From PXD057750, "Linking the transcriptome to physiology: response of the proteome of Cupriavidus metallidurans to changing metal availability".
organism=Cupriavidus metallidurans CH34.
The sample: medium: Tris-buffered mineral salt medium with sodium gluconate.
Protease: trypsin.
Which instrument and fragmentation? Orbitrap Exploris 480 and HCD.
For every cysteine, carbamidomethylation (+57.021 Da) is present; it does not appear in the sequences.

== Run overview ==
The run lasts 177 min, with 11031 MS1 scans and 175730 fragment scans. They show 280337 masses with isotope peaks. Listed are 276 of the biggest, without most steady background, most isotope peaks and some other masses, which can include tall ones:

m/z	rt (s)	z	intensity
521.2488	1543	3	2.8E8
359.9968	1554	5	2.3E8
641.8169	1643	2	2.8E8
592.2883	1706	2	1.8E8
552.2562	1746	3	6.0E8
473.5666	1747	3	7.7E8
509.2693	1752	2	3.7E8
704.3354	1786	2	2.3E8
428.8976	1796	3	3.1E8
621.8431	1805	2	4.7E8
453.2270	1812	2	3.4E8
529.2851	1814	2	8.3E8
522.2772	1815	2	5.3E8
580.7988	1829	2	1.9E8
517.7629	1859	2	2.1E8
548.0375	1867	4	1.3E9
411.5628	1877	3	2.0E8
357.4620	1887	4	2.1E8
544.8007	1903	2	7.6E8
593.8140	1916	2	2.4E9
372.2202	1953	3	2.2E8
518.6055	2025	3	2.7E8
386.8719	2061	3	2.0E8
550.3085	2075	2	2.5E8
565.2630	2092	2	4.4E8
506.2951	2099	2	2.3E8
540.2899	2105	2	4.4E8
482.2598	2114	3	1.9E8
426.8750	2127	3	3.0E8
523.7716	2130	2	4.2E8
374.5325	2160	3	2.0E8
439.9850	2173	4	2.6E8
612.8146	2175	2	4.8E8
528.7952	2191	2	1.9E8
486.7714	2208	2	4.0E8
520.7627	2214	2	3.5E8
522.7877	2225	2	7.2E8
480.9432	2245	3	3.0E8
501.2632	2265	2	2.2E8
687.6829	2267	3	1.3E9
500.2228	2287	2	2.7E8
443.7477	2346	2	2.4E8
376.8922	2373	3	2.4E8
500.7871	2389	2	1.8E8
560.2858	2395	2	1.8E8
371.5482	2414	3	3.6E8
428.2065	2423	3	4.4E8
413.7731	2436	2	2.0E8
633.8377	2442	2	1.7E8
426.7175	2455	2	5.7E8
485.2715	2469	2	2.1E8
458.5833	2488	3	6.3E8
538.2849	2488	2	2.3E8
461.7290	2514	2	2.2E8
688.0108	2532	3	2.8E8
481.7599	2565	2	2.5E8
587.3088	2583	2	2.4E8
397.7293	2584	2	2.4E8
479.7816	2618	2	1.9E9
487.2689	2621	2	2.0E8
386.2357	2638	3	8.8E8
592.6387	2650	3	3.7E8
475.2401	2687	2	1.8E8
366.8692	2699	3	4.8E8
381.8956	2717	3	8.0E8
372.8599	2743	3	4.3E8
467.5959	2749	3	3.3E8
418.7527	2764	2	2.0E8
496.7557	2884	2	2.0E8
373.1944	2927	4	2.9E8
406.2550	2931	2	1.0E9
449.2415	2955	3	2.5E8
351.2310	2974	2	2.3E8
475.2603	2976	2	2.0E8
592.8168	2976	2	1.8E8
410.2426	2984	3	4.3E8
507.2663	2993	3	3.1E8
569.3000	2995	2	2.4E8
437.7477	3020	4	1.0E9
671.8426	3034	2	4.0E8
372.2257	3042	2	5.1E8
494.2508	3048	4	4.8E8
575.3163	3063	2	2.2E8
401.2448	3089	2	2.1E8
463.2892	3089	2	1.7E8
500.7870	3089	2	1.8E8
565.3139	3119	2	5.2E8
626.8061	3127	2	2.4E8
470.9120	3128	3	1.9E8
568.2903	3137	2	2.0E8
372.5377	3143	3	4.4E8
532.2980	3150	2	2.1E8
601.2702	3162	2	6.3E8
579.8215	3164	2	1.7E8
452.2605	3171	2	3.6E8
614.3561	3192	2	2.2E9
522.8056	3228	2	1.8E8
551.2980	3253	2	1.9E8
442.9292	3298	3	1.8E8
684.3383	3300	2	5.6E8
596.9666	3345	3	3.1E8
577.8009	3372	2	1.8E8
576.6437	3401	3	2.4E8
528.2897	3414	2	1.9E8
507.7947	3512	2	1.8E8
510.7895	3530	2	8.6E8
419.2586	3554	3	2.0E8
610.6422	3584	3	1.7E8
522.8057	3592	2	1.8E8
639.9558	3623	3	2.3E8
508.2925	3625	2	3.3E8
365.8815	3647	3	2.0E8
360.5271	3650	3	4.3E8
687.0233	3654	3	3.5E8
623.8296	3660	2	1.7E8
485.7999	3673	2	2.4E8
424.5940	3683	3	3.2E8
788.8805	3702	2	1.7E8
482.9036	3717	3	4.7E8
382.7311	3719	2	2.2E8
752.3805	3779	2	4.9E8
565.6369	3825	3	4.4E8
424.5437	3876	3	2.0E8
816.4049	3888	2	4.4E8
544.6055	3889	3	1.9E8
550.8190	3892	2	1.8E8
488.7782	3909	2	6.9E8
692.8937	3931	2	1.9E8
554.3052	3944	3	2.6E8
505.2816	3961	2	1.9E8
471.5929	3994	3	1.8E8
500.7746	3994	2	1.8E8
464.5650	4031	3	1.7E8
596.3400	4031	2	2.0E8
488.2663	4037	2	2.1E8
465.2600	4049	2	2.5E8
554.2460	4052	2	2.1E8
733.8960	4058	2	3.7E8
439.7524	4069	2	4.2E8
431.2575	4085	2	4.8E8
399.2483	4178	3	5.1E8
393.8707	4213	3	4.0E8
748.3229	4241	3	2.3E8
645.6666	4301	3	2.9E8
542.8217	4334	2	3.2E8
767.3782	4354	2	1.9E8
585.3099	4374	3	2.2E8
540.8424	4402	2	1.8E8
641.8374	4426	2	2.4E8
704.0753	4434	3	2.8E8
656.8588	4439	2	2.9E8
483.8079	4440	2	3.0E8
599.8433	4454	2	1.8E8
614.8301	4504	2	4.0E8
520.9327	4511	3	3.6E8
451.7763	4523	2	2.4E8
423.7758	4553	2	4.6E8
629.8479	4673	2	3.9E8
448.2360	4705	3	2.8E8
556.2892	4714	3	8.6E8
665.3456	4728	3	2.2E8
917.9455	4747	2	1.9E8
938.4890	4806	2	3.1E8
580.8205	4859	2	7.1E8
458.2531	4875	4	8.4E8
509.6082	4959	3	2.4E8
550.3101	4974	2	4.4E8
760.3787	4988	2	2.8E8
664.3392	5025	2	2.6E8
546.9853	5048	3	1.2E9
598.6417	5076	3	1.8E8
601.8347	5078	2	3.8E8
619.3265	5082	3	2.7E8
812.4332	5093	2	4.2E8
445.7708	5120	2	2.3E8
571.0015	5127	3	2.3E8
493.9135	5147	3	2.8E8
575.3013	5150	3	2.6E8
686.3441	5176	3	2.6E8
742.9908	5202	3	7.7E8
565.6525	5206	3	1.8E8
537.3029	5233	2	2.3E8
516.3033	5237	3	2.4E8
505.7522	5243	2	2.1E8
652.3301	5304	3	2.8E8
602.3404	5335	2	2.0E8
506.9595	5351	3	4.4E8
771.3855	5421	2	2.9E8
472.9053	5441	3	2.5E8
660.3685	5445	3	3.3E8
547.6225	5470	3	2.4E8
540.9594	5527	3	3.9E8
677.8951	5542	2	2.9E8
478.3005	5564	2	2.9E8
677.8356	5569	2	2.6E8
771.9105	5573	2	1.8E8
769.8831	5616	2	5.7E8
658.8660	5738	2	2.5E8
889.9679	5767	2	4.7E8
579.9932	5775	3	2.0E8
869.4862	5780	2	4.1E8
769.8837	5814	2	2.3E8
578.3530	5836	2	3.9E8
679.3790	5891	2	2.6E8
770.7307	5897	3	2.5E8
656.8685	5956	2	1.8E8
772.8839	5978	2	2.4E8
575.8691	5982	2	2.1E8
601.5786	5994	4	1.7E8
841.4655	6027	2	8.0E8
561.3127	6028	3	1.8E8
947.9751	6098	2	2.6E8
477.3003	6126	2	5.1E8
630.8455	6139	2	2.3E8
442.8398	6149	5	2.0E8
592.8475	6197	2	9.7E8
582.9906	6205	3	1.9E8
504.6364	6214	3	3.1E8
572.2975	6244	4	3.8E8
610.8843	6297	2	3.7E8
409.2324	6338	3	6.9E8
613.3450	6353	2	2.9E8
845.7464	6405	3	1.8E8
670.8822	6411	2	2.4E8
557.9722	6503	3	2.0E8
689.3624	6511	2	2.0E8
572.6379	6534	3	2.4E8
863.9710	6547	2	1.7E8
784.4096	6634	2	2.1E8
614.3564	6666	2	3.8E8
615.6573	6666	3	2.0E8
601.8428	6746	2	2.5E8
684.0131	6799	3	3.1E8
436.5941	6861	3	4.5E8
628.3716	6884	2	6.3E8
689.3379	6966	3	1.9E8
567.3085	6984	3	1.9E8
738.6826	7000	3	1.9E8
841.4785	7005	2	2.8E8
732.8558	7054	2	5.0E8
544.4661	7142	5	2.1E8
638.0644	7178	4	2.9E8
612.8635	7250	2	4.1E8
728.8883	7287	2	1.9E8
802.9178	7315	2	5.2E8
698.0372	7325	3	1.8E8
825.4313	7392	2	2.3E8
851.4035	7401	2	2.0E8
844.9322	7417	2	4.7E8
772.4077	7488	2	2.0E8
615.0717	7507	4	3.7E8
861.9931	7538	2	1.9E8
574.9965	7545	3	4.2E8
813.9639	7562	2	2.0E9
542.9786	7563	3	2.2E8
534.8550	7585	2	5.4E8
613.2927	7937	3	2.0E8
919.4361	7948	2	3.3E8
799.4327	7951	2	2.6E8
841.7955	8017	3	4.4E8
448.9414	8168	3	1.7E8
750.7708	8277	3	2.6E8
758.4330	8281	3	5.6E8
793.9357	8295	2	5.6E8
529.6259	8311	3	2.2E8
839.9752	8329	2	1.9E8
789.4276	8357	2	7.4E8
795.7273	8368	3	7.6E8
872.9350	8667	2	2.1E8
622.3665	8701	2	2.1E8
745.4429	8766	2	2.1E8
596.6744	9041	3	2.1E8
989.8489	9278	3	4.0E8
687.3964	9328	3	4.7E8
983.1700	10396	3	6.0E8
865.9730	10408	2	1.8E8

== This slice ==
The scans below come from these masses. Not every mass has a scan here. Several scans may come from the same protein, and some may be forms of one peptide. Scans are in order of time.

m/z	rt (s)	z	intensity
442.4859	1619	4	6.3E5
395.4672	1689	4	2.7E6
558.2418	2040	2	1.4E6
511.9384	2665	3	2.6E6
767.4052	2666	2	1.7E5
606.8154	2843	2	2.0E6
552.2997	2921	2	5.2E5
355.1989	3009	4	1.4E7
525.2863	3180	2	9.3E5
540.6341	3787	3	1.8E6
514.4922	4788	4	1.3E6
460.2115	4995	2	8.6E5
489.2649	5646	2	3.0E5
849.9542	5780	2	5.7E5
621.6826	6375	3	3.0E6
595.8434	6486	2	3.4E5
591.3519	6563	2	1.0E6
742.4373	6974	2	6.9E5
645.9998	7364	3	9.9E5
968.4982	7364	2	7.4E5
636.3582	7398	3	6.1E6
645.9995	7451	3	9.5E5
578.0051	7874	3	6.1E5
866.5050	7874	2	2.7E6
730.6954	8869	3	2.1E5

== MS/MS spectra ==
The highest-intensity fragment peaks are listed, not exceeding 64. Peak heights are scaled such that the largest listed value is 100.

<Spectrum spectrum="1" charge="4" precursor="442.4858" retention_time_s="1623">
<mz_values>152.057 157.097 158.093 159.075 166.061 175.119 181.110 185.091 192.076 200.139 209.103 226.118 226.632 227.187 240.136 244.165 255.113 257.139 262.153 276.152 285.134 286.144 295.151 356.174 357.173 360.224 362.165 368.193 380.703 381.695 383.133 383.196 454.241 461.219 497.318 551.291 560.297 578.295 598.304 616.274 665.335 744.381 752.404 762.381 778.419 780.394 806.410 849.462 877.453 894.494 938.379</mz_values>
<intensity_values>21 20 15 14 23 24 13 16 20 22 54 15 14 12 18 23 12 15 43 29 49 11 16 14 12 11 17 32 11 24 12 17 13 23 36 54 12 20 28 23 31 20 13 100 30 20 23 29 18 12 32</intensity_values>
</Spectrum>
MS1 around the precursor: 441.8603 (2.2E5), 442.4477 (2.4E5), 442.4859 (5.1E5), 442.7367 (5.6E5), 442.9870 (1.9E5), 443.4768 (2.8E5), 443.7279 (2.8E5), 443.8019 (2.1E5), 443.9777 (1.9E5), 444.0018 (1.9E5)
What each peak is: 360.224 = y3, 578.295 = y5, 665.335 = y6, 762.381 = y7, 381.695 = y7 2+, 560.297 = y11 2+, 383.196 = b3, 551.291 = b5, 276.152 = b5 2+, 368.193 = b7 2+, 806.410 = b8, 877.453 = b9, 744.381 = y7-H2O, 778.419 = a8, 849.462 = a9, 454.241 = int ERPA, 616.274 = int PSSMNV
Putative peptide: PERPAPSAAKPSSMNVK (almost certain)

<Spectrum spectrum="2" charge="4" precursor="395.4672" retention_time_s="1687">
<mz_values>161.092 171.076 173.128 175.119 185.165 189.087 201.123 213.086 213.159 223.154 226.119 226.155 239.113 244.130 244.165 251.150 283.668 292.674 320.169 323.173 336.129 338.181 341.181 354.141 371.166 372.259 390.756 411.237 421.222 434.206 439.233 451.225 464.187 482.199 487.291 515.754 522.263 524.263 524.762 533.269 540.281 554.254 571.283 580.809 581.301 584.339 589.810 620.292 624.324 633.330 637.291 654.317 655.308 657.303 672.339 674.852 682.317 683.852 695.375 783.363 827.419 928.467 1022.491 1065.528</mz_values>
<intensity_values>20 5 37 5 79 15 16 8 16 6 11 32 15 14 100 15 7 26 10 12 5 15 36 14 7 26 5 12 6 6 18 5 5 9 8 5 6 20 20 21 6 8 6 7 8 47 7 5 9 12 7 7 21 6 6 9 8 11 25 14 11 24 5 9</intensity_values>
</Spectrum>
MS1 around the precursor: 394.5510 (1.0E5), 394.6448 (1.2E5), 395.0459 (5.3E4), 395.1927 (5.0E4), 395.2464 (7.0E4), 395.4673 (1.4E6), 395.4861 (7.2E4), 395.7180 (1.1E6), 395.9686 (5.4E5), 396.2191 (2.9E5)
What each peak is: 244.165 = y2, 372.259 = y3, 487.291 = y4, 584.339 = y5, 292.674 = y5 2+, 827.419 = y7, 928.467 = y8, 1065.528 = y9, 533.269 = y9 2+, 589.810 = y10 2+, 633.330 = y11 2+, 683.852 = y12 2+, 213.159 = b2, 226.155 = y2-H2O, 283.668 = y5-H2O 2+, 695.375 = y6-NH3, 524.263 = y9-H2O 2+, 524.762 = y9-NH3 2+, 580.809 = y10-H2O 2+, 581.301 = y10-NH3 2+, 624.324 = y11-H2O 2+, 674.852 = y12-H2O 2+, 185.165 = a2, 161.092 = int TS-CO, 171.076 = int TS-H2O, 173.128 = int VT-CO, 189.087 = int TS, 201.123 = int VT, 213.086 = int PD, 223.154 = int LH-CO, 226.119 = int QP, 239.113 = int HT, 244.130 = int DK, 251.150 = int LH, 320.169 = int SLH-H2O, 336.129 = int HTD-H2O, 338.181 = int SLH, 341.181 = int PDK, 354.141 = int HTD, 482.199 = int HTDQ
Putative peptide: IVTSLHTDQPDKPK (almost certain)

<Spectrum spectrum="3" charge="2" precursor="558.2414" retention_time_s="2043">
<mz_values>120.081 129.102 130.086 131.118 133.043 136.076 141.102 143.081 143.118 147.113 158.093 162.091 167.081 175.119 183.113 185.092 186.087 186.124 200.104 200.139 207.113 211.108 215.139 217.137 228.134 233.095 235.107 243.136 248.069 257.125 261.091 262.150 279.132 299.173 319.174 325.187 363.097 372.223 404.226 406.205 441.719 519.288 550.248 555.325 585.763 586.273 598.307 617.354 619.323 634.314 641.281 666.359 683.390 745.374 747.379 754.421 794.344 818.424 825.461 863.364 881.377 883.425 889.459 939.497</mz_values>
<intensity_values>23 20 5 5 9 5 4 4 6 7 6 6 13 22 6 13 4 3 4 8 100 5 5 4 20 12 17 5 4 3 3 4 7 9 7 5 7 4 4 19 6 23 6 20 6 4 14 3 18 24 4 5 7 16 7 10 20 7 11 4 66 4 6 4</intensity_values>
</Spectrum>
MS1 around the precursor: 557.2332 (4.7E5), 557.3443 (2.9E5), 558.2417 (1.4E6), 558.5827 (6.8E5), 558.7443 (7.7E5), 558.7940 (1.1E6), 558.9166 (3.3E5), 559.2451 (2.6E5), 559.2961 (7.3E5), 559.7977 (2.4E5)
What each peak is: 175.119 = y1, 262.150 = y2, 319.174 = y3, 406.205 = y4, 519.288 = y5, 634.314 = y6, 794.344 = y7, 881.377 = y8, 235.107 = b2, 158.093 = y1-NH3, 863.364 = y8-H2O, 207.113 = a2, 248.069 = int SC, 363.097 = int SCD, 120.081 = Imm-F, 133.043 = Imm-C(cam)
Putative peptide: SFSCDLSGSR (almost certain)

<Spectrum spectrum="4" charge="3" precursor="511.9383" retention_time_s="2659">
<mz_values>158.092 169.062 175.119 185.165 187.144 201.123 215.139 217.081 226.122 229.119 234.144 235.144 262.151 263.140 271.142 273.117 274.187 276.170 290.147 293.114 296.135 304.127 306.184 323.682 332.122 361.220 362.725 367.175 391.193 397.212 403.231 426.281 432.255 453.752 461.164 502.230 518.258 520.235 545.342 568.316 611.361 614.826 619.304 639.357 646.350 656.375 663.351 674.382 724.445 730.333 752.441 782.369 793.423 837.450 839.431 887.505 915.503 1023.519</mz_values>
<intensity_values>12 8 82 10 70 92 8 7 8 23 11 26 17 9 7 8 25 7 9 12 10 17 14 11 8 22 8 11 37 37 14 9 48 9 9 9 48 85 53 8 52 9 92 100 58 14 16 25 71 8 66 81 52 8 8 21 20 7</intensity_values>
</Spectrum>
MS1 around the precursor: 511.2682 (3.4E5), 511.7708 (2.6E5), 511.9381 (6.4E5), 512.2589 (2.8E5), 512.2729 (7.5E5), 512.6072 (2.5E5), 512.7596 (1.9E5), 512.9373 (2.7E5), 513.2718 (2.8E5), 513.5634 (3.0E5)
What each peak is: 175.119 = y1, 290.147 = y2, 391.193 = y3, 520.235 = y4, 619.304 = y5, 782.369 = y6, 1023.519 = y9, 201.123 = b2, 568.316 = b6, 639.357 = b7, 752.441 = b8, 915.503 = b9, 158.092 = y1-NH3, 273.117 = y2-NH3, 502.230 = y4-H2O, 611.361 = a7, 724.445 = a8, 887.505 = a9, 217.081 = int TD, 229.119 = int VE, 235.144 = int YV-CO, 263.140 = int YV
Putative peptide: LSRPGGAIYVETDR (almost certain)

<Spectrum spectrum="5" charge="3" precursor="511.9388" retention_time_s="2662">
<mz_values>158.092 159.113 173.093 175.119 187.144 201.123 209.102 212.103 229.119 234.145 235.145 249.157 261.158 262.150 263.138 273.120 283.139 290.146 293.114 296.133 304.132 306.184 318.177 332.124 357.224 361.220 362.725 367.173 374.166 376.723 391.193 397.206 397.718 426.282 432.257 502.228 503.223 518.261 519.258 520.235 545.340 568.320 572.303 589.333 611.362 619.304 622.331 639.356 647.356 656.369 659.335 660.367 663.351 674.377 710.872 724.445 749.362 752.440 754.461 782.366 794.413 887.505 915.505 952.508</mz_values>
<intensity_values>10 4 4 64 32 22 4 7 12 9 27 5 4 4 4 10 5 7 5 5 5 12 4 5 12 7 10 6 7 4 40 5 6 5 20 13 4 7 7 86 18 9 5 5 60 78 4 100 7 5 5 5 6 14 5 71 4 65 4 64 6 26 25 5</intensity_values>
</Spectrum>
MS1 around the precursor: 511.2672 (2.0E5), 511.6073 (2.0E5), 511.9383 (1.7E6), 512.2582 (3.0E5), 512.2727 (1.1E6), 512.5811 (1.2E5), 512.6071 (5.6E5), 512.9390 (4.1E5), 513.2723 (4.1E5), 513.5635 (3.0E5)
The same precursor as scan 4 and at about the same time. The peaks in common include that scan's b8, b9, y1, y2, y3, y4, y5 and y6.
What each peak is: 175.119 = y1, 290.146 = y2, 391.193 = y3, 520.235 = y4, 619.304 = y5, 782.366 = y6, 201.123 = b2, 357.224 = b3, 568.320 = b6, 639.356 = b7, 752.440 = b8, 376.723 = b8 2+, 915.505 = b9, 158.092 = y1-NH3, 273.120 = y2-NH3, 374.166 = y3-NH3, 502.228 = y4-H2O, 622.331 = b7-NH3, 611.362 = a7, 724.445 = a8, 887.505 = a9, 212.103 = int PGG, 229.119 = int VE, 235.145 = int YV-CO, 263.138 = int YV, 283.139 = int PGGA
Putative peptide: LSRPGGAIYVETDR (almost certain)

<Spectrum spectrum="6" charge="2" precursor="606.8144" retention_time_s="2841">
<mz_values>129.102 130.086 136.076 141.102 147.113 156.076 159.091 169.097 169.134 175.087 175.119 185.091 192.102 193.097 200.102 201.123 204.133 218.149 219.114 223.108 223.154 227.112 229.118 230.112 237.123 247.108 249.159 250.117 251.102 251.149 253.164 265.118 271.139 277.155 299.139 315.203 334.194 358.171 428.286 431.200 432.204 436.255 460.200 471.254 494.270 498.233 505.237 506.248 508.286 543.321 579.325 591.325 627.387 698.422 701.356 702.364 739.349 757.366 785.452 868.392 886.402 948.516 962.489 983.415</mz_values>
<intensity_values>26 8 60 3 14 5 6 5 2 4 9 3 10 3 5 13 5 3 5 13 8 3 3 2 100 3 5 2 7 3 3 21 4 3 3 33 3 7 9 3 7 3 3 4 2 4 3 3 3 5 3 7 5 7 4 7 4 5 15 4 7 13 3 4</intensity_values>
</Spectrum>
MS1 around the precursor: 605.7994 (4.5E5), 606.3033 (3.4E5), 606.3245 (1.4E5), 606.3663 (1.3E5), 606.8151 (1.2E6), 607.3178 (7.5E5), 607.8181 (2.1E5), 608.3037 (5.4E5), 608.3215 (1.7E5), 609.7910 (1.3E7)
What each peak is: 147.113 = y1, 218.149 = y2, 315.203 = y3, 428.286 = y4, 627.387 = y6, 698.422 = y7, 785.452 = y8, 948.516 = y9, 265.118 = b2, 129.102 = y1-H2O, 130.086 = y1-NH3, 201.123 = y2-NH3, 247.108 = b2-H2O, 237.123 = a2, 141.102 = int PA-CO, 169.097 = int PA, 200.102 = int AQ, 223.108 = int YS-CO, 230.112 = int SAA, 251.102 = int YS, 271.139 = int AAQ, 358.171 = int SAAQ, 136.076 = Imm-Y
Putative peptide: TYYSAAQLPAK (almost certain)

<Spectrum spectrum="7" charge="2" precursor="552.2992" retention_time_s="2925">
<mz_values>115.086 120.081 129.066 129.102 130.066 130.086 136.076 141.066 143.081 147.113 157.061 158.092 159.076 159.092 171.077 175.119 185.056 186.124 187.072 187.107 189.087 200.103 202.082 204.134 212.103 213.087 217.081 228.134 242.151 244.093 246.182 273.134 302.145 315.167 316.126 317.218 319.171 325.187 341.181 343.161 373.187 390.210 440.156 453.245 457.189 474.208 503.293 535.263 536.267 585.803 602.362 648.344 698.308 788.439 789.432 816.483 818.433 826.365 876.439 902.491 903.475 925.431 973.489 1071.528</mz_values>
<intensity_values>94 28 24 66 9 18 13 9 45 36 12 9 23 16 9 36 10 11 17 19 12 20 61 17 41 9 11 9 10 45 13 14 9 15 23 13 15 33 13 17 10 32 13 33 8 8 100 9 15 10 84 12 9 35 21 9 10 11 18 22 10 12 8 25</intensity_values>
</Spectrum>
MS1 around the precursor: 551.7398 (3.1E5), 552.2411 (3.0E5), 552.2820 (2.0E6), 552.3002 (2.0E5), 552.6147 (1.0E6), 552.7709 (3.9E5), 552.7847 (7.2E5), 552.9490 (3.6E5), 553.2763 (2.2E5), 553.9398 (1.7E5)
What each peak is: 147.113 = y1, 204.134 = y2, 317.218 = y3, 816.483 = y8, 187.072 = b2, 129.102 = y1-H2O, 130.086 = y1-NH3, 186.124 = y2-H2O, 187.107 = y2-NH3, 159.076 = a2
Putative peptide: DATGETIVIGK (highly likely)

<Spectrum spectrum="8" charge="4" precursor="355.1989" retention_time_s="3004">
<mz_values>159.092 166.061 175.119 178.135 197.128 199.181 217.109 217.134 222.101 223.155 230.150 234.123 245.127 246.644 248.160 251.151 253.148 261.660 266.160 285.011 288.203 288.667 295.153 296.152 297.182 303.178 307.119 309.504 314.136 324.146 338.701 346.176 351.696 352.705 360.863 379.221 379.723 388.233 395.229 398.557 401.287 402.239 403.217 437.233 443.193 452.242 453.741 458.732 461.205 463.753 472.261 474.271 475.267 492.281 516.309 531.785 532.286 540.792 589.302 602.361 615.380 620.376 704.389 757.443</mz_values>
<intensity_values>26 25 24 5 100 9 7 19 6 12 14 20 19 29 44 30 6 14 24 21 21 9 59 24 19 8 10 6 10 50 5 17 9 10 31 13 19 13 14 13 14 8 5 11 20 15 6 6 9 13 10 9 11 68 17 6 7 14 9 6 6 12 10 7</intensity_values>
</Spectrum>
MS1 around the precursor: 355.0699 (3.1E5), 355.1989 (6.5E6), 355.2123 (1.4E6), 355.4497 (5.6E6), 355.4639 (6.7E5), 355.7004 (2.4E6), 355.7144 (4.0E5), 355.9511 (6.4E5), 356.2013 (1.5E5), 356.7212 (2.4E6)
What each peak is: -
Putative peptide: no confident match

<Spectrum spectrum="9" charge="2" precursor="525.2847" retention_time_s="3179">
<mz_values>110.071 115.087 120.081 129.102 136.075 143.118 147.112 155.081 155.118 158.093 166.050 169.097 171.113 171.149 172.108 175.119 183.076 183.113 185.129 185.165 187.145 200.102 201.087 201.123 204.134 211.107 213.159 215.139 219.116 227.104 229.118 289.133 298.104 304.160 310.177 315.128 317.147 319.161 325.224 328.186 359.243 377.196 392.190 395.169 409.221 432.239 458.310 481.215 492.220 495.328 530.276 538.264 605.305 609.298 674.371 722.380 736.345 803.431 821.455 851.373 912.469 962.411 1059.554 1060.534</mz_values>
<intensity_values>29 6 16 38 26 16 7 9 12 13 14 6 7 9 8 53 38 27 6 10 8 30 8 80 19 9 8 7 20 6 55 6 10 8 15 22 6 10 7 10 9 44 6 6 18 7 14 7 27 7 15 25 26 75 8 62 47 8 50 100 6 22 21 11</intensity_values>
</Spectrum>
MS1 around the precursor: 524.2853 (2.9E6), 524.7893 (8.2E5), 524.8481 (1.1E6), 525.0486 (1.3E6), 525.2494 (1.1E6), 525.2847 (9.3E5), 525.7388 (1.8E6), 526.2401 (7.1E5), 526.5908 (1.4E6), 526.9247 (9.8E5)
What each peak is: 175.119 = y1, 409.221 = y3, 538.264 = y4, 609.298 = y5, 722.380 = y6, 821.455 = y7, 229.118 = b2, 328.186 = b3, 158.093 = y1-NH3, 392.190 = y3-NH3, 803.431 = y7-H2O, 211.107 = b2-H2O, 310.177 = b3-H2O, 201.123 = a2, 136.075 = Imm-Y
Putative peptide: EVVLAEAYR (almost certain)
Probable co-eluting peptide: AQDMLDAMR (2+), giving 200.102 = b2, 315.128 = b3, 377.196 = y3, 492.220 = y4, 605.305 = y5, 736.345 = y6, 851.373 = y7

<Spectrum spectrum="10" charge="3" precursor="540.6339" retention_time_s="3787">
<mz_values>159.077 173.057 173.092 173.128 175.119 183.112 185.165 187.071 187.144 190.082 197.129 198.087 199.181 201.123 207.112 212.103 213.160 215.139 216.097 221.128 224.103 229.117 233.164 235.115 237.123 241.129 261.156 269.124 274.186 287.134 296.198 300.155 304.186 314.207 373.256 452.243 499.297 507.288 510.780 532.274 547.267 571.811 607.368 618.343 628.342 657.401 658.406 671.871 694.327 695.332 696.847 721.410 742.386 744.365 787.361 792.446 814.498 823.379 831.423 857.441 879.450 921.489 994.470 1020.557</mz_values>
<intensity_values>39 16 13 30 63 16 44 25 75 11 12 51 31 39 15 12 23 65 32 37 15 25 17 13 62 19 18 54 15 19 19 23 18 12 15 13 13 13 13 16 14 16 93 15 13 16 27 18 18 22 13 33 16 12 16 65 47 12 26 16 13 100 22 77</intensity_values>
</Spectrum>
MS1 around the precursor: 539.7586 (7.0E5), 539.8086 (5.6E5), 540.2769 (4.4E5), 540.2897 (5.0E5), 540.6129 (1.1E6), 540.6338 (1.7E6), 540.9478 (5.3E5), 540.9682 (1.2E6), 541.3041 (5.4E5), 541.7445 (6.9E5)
What each peak is: 175.119 = y1, 274.186 = y2, 373.256 = y3, 607.368 = y5, 304.186 = y5 2+, 721.410 = y6, 792.446 = y7, 921.489 = y8, 1020.557 = y9, 510.780 = y9 2+, 216.097 = b3, 287.134 = b4, 452.243 = y8-H2O 2+, 198.087 = b3-H2O, 269.124 = b4-H2O, 296.198 = int VTL-H2O, 300.155 = int VEA, 314.207 = int VTL
Putative peptide: GASAVTLVEANPHVVR (almost certain)

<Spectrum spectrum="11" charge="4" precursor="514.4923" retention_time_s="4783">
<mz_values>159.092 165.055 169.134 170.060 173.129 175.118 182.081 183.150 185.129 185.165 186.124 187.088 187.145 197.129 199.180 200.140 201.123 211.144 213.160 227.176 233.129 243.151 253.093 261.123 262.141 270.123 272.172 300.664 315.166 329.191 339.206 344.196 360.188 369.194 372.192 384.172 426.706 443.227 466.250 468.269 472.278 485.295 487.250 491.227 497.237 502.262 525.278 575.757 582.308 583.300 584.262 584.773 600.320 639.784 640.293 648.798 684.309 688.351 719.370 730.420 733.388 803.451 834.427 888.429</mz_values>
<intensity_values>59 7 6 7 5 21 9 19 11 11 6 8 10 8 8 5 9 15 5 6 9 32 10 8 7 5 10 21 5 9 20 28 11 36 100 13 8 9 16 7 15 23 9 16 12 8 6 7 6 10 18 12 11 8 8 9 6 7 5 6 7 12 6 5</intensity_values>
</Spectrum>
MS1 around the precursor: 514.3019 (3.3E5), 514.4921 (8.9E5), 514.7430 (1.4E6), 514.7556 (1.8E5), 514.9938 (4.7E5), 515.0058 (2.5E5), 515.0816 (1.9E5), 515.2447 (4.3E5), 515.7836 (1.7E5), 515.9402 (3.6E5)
What each peak is: 175.118 = y1, 272.172 = y2, 485.295 = y4, 243.151 = y4 2+, 600.320 = y5, 300.664 = y5 2+, 369.194 = y6 2+, 426.706 = y7 2+, 491.227 = y8 2+, 584.262 = y9 2+, 648.798 = y10 2+, 684.309 = y11 2+, 261.123 = b2, 502.262 = b4, 688.351 = b5, 888.429 = b7, 468.269 = y4-NH3, 583.300 = y5-NH3, 575.757 = y9-NH3 2+, 639.784 = y10-H2O 2+, 233.129 = a2, 183.150 = int PL-CO, 211.144 = int PL, 253.093 = int DH, 525.278 = int PLQW, 159.092 = Imm-W
Putative peptide: YPLQWAEWEDHN(+0.98)GRPR (almost certain)

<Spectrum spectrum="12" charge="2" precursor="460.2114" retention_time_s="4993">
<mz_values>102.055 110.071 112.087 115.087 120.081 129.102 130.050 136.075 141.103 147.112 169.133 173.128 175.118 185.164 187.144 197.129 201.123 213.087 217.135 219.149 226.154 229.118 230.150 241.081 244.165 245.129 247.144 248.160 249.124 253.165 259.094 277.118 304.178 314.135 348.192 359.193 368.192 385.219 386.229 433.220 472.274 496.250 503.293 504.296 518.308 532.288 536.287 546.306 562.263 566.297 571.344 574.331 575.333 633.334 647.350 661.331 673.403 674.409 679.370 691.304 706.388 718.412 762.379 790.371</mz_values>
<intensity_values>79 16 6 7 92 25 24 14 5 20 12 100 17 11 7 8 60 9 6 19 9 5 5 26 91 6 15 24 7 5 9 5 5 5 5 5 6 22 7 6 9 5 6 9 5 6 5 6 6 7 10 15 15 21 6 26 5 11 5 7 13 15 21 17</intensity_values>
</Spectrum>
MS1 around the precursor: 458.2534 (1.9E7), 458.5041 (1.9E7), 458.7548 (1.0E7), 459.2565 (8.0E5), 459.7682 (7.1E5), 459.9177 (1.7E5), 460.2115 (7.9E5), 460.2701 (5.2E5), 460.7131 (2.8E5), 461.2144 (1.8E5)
What each peak is: 175.118 = y1, 562.263 = y5, 661.331 = y6, 790.371 = y7, 259.094 = b2, 241.081 = b2-H2O, 102.055 = a1, 112.087 = Imm-R-NH3
Putative peptide: EEVDSGQR (about even)

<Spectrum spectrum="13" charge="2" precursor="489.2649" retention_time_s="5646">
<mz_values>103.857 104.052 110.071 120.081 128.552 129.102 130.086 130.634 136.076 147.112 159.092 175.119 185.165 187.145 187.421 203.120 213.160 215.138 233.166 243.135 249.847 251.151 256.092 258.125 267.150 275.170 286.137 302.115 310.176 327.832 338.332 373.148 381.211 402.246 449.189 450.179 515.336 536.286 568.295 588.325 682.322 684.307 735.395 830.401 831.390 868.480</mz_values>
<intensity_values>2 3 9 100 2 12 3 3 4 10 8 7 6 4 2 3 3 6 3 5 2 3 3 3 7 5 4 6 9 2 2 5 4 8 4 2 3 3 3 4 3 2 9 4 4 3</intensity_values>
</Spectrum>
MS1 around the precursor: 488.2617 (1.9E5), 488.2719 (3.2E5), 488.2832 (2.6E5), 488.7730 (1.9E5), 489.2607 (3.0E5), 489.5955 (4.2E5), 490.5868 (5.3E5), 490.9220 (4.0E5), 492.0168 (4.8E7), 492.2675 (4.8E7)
What each peak is: 175.119 = y1, 402.246 = y4, 588.325 = y5, 735.395 = y6, 243.135 = b2, 215.138 = a2, 120.081 = Imm-F, 159.092 = Imm-W
Putative peptide: IEFWIGGR (about even)

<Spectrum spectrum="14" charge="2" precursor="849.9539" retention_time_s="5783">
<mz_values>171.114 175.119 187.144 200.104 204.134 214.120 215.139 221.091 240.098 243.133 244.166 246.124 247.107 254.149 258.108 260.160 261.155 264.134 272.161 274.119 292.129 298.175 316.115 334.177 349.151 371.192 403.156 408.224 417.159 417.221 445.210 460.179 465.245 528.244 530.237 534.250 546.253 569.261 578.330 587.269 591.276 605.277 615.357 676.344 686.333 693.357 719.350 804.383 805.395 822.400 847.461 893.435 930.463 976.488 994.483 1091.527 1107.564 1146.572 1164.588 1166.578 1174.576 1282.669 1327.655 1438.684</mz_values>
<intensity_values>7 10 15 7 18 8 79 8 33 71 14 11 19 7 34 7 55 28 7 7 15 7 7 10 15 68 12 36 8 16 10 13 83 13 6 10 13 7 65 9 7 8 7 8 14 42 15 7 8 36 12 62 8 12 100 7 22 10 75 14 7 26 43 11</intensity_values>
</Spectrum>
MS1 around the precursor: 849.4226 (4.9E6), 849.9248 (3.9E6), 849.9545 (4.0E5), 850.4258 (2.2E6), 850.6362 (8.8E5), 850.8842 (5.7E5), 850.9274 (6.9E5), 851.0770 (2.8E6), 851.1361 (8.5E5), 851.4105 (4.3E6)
What each peak is: 175.119 = y1, 615.357 = y5, 930.463 = y8, 1282.669 = y12, 215.139 = b2, 298.175 = b3-H2O, 187.144 = a2
Putative peptide: TLTTPAALEADLQQAR (highly likely)
Probable co-eluting peptide: IEQYGLTAEDLGFGGK (2+), giving 204.134 = y2, 243.133 = b2, 261.155 = y3, 371.192 = b3, 408.224 = y4, 465.245 = y5, 578.330 = y6, 591.276 = b5, 693.357 = y7, 822.400 = y8, 893.435 = y9, 994.483 = y10, 1107.564 = y11, 1164.588 = y12, 1327.655 = y13

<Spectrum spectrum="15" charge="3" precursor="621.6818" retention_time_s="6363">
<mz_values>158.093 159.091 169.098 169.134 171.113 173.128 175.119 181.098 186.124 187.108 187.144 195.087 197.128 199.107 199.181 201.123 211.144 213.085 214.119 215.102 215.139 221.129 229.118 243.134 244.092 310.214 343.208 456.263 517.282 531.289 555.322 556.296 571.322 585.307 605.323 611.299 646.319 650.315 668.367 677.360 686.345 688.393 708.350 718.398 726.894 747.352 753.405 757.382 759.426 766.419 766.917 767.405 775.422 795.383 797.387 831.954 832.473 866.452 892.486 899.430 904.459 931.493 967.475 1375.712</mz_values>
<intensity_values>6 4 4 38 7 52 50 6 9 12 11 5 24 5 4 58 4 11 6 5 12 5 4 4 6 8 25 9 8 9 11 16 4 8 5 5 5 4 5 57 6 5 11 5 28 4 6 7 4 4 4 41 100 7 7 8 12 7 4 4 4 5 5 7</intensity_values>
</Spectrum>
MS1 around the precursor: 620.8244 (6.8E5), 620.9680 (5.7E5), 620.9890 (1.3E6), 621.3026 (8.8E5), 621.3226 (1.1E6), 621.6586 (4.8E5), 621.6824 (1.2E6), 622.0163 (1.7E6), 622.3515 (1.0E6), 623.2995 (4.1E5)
What each peak is: 175.119 = y1, 556.296 = y10 2+, 677.360 = y12 2+, 726.894 = y13 2+, 775.422 = y14 2+, 517.282 = y14 3+, 831.954 = y15 2+, 201.123 = b2, 158.093 = y1-NH3, 766.419 = y14-H2O 2+, 173.128 = a2, 169.134 = int PV-CO, 171.113 = int GL, 181.098 = int PT-H2O, 197.128 = int PV, 199.107 = int PT, 211.144 = int LP, 213.085 = int PD, 215.139 = int LE-CO, 243.134 = int LE, 310.214 = int LPV, 766.917 = y14-H2O 2+ 13C
Putative peptide: SLLPVLEAEGLRPTPDR (almost certain)
Probable co-eluting peptide: RVEGLPDVPTFGEM(+15.99)GLK (3+), giving 555.322 = b5, 650.315 = y6, 767.405 = b7, 797.387 = y7

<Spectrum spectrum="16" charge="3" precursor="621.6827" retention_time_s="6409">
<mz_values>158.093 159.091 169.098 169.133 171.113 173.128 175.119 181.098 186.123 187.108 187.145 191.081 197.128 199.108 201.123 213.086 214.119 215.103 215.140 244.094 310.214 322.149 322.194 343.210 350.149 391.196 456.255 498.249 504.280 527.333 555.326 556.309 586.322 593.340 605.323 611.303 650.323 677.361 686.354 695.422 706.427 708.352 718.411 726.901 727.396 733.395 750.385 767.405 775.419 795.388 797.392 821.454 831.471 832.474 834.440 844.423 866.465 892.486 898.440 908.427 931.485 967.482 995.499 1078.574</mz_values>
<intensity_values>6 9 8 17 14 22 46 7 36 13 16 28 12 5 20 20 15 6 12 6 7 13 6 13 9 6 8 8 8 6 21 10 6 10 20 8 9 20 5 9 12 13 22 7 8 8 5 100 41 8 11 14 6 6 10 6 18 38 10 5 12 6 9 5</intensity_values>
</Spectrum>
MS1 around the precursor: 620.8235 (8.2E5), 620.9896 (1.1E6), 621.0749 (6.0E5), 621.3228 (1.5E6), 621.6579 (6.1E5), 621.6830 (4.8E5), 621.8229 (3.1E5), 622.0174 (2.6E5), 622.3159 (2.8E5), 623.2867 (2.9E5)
Same precursor as scan 15. The peaks in common include scan 15's b2, y1, y12 2+ and y14 2+.
What each peak is: 175.119 = y1, 456.255 = y8 2+, 677.361 = y12 2+, 775.419 = y14 2+, 201.123 = b2, 158.093 = y1-NH3, 173.128 = a2
Putative peptide: SLLPVLEAEGLRPTPDR (highly likely)
Probable co-eluting peptide: YWADIYALAR (2+), giving 350.149 = b2, 593.340 = y5, 706.427 = y6, 821.454 = y7, 892.486 = y8, 1078.574 = y9

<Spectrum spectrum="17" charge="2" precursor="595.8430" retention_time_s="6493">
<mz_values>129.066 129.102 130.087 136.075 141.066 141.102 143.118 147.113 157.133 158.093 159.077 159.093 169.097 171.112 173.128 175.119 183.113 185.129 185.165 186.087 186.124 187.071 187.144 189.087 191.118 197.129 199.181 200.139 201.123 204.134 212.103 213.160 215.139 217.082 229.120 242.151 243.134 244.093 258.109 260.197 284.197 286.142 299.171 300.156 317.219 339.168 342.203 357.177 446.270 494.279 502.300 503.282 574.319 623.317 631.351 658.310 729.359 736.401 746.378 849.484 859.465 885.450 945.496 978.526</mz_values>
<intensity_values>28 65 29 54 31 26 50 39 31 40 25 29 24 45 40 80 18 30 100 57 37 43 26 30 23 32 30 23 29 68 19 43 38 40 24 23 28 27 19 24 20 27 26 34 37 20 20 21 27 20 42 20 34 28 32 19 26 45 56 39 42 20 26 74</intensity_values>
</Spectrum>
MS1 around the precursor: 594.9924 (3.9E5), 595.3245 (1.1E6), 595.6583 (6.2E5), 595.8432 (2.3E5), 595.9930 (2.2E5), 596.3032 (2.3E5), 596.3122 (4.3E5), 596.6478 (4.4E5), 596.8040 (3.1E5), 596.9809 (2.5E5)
What each peak is: 175.119 = y1, 623.317 = y5, 736.401 = y6, 849.484 = y7, 978.526 = y8, 213.160 = b2, 342.203 = b3, 158.093 = y1-NH3, 185.165 = a2
Putative peptide: VIEIIETFAR (almost certain)

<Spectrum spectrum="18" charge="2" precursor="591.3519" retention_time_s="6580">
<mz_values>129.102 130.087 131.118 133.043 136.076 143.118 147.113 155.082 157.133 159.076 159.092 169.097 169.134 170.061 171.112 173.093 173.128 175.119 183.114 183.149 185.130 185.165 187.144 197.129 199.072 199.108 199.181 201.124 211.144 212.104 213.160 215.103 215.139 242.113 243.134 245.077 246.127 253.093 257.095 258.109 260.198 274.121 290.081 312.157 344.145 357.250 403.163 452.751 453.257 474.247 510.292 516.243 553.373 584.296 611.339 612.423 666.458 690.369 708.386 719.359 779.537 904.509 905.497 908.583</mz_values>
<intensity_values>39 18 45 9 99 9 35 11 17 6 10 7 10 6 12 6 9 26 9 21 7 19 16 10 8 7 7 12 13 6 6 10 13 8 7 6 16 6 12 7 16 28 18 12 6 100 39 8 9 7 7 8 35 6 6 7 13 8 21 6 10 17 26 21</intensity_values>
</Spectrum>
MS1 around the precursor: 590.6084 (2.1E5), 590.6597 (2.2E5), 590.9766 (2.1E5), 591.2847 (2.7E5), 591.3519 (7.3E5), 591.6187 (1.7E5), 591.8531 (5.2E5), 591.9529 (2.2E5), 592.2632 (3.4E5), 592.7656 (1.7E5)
What each peak is: 147.113 = y1, 260.198 = y2, 357.250 = y3, 553.373 = y5, 666.458 = y6, 779.537 = y7, 908.583 = y8, 274.121 = b2, 403.163 = b3, 516.243 = b4, 129.102 = y1-H2O, 130.087 = y1-NH3, 708.386 = b6-H2O, 904.509 = b8-H2O, 246.127 = a2, 133.043 = Imm-C(cam)
Putative peptide: LCELLPVPLK (almost certain)

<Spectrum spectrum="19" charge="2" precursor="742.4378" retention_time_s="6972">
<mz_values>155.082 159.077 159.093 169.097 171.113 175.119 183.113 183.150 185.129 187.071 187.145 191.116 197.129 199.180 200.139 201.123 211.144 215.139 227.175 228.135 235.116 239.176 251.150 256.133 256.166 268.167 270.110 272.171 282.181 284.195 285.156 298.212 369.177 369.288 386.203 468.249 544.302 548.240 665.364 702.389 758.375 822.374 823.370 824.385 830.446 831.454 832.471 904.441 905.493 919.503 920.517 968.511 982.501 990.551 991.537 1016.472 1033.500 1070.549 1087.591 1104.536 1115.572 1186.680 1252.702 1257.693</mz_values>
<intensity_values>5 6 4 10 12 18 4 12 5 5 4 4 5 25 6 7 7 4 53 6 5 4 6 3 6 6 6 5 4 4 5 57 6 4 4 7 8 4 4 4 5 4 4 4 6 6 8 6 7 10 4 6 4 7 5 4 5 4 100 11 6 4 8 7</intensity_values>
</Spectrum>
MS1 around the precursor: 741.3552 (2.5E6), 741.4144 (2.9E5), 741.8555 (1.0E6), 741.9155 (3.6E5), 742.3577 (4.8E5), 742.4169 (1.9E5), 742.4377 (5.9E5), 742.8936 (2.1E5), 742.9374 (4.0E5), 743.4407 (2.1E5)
What each peak is: 175.119 = y1, 832.471 = y7, 919.503 = y8, 1087.591 = y10, 544.302 = y10 2+, 1257.693 = y12, 227.175 = b2, 298.212 = b3, 199.180 = a2, 159.077 = int AS, 169.097 = int PA, 171.113 = int AV, 185.129 = int LA, 197.129 = int VP, 268.167 = int AVP, 284.195 = int LAV
Putative peptide: LLAVPASSCLALIR (almost certain)

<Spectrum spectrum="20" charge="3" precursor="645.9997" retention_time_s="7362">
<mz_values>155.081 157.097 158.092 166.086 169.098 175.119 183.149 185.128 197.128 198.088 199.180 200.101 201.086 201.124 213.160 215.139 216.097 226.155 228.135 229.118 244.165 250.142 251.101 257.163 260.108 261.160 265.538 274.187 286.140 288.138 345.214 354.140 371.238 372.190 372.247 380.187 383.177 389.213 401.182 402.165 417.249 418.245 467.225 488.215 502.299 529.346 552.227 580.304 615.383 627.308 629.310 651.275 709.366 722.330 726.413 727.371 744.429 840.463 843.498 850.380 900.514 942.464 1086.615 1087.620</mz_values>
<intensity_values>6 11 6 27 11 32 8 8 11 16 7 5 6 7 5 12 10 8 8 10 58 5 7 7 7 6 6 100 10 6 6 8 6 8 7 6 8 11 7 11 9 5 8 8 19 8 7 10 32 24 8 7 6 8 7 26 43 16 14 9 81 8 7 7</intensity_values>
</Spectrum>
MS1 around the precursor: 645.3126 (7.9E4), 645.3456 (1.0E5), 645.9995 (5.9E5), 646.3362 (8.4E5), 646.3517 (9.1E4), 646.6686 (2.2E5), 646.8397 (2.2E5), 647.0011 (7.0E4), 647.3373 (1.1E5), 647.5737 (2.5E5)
What each peak is: 175.119 = y1, 274.187 = y2, 389.213 = y3, 502.299 = y4, 615.383 = y5, 744.429 = y6, 843.498 = y7, 900.514 = y8, 1086.615 = y10, 157.097 = b2, 288.138 = b3, 488.215 = b5, 651.275 = b6, 850.380 = b8, 158.092 = y1-NH3, 257.163 = y2-NH3, 372.190 = y3-NH3, 726.413 = y6-H2O, 198.088 = int QS-H2O, 200.101 = int AQ, 201.086 = int AE, 201.124 = int VE-CO, 216.097 = int QS, 229.118 = int VE, 260.108 = int GMA, 286.140 = int GVE, 1087.620 = y10 13C
Putative peptide: VGMAEYAQSVGVEIIDVR (almost certain)

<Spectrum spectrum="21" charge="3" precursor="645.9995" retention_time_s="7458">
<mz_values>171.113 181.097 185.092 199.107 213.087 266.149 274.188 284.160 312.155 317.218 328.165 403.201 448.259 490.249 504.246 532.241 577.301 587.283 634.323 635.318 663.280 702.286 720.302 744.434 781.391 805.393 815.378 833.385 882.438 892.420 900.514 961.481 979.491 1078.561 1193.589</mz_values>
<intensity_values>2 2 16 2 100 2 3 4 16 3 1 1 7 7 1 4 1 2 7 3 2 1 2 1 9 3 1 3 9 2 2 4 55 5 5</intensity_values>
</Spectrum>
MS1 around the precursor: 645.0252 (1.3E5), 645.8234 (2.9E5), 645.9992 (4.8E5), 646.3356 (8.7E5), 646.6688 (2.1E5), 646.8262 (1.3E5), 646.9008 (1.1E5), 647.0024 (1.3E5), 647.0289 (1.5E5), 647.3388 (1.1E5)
Same precursor as scan 20, but 2 min later. Shared peaks include that scan's y2, y6 and y8.
What each peak is: 274.188 = y2, 744.434 = y6, 900.514 = y8
Putative peptide: VGMAEYAQSVGVEIIDVR (about even)

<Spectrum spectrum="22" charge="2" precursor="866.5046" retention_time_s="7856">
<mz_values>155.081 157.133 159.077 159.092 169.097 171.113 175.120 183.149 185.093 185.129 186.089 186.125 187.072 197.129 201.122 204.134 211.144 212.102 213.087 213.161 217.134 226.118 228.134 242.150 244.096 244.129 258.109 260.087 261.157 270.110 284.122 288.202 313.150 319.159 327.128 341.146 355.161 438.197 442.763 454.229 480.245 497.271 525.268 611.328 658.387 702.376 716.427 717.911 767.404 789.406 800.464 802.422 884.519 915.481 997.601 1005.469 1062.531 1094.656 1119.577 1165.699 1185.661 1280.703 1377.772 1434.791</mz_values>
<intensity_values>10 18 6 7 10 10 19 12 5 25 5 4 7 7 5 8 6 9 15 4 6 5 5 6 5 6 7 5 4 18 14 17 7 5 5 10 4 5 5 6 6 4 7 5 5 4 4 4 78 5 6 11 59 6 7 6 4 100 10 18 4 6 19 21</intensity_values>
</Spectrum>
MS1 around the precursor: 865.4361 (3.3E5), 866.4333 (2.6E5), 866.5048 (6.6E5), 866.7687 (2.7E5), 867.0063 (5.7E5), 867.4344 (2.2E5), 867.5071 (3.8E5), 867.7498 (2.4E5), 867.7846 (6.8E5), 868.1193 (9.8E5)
What each peak is: 175.120 = y1, 716.427 = y6, 884.519 = y8, 442.763 = y8 2+, 997.601 = y9, 1094.656 = y10, 1165.699 = y11, 1280.703 = y12, 1377.772 = y13, 1434.791 = y14, 717.911 = y14 2+, 185.129 = b2, 157.133 = a2, 155.081 = int GP, 159.077 = int AS, 169.097 = int AP, 171.113 = int IG, 183.149 = int PI-CO, 185.093 = int PD-CO, 187.072 = int DA, 201.122 = int SL, 211.144 = int PI, 213.087 = int PD, 213.161 = int IV, 270.110 = int GPD, 284.122 = int PDA, 341.146 = int GPDA
Putative peptide: ALIGPDAPIPASLEIVR (almost certain)

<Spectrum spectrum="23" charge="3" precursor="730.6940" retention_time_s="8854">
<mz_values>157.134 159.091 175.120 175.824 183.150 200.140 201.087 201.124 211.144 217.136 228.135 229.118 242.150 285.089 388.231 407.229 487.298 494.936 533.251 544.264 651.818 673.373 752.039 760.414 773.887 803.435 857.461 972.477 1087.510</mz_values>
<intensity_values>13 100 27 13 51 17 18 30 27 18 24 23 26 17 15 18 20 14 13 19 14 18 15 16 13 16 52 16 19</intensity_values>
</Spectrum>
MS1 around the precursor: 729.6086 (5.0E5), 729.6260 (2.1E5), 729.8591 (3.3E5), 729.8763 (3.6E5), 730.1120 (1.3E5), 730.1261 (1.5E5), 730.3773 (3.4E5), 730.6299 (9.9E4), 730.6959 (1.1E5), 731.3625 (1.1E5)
What each peak is: 175.120 = y1, 388.231 = y3, 487.298 = y4, 673.373 = y5, 760.414 = y6, 857.461 = y7, 972.477 = y8, 1087.510 = y9, 544.264 = y9 2+, 211.144 = b2, 183.150 = a2, 159.091 = Imm-W
Putative peptide: LPFGEPYLWDDPSWVVNR (almost certain)

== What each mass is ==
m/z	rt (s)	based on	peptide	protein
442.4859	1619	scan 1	PERPAPSAAKPSSMNVK	Transcriptional regulator, IclR family (Q1LF17)
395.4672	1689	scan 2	IVTSLHTDQPDKPK	Peptidase S16, lon-like protein (Q1LRP4)
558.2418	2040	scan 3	SFSCDLSGSR	Uncharacterized protein (Q1LR93)
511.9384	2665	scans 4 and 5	LSRPGGAIYVETDR	Methyltransferase (Q1LRQ6)
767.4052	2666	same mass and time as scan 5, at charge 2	LSRPGGAIYVETDR	Methyltransferase (Q1LRQ6)
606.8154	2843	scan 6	TYYSAAQLPAK	Uncharacterized protein (Q1LR93)
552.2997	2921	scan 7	DATGETIVIGK	Transcriptional regulator, IclR family (Q1LF17)
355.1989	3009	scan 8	no label	-
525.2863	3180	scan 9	EVVLAEAYR	hflC
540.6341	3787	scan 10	GASAVTLVEANPHVVR	Methyltransferase (Q1LRQ6)
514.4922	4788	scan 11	YPLQWAEWEDHN(+0.98)GRPR	Uncharacterized protein (Q1LR93)
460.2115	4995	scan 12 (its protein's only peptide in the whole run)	EEVDSGQR (uncertain)	ISRme8aa1, if the peptide is right (rests on one peptide)
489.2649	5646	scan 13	IEFWIGGR (uncertain)	Uncharacterized protein (Q1LR93), if the peptide is right
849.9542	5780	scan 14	TLTTPAALEADLQQAR	Transcriptional regulator, IclR family (Q1LF17)
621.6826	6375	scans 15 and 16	SLLPVLEAEGLRPTPDR	Methyltransferase (Q1LRQ6)
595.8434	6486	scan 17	VIEIIETFAR	Transcriptional regulator, IclR family (Q1LF17)
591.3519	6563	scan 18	LCELLPVPLK	Peptidase S16, lon-like protein (Q1LRP4)
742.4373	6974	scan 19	LLAVPASSCLALIR	Transcriptional regulator, IclR family (Q1LF17)
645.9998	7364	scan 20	VGMAEYAQSVGVEIIDVR	hflC
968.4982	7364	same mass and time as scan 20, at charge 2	VGMAEYAQSVGVEIIDVR	hflC
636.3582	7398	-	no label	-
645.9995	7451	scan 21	VGMAEYAQSVGVEIIDVR (uncertain)	hflC, if the peptide is right
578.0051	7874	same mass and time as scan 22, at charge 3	ALIGPDAPIPASLEIVR	Methyltransferase (Q1LRQ6)
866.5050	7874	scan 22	ALIGPDAPIPASLEIVR	Methyltransferase (Q1LRQ6)
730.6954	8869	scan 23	LPFGEPYLWDDPSWVVNR	Peptidase S16, lon-like protein (Q1LRP4)

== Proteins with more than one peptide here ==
- Scans 1, 7, 14, 17 and 19: 5 peptides of Transcriptional regulator, IclR family (Rmet_4394, Q1LF17). These scans cover residues 80-96, 101-110, 123-136, 185-195 and 260-275 of its 336 residues.
- Scans 2, 18 and 23: 3 peptides of Peptidase S16, lon-like protein (Rmet_0296, Q1LRP4). These scans cover residues 148-189 of its 217 residues.
- Scans 3, 6 and 11: 3 peptides of Uncharacterized protein (Rmet_0447, Q1LR93). These scans cover residues 82-91, 109-124 and 129-139 of its 206 residues. Scan 13 may belong here too.
- Scans 4, 5, 10, 15, 16 and 22: 4 peptides of Methyltransferase (Rmet_0284, Q1LRQ6). These scans cover residues 35-51, 87-102 and 159-189 of its 210 residues.
- Scans 9 and 20: 2 peptides of Protein HflC (hflC, Q1LLJ9). These scans cover residues 150-167 and 216-224 of its 300 residues. Scan 21 may belong here too.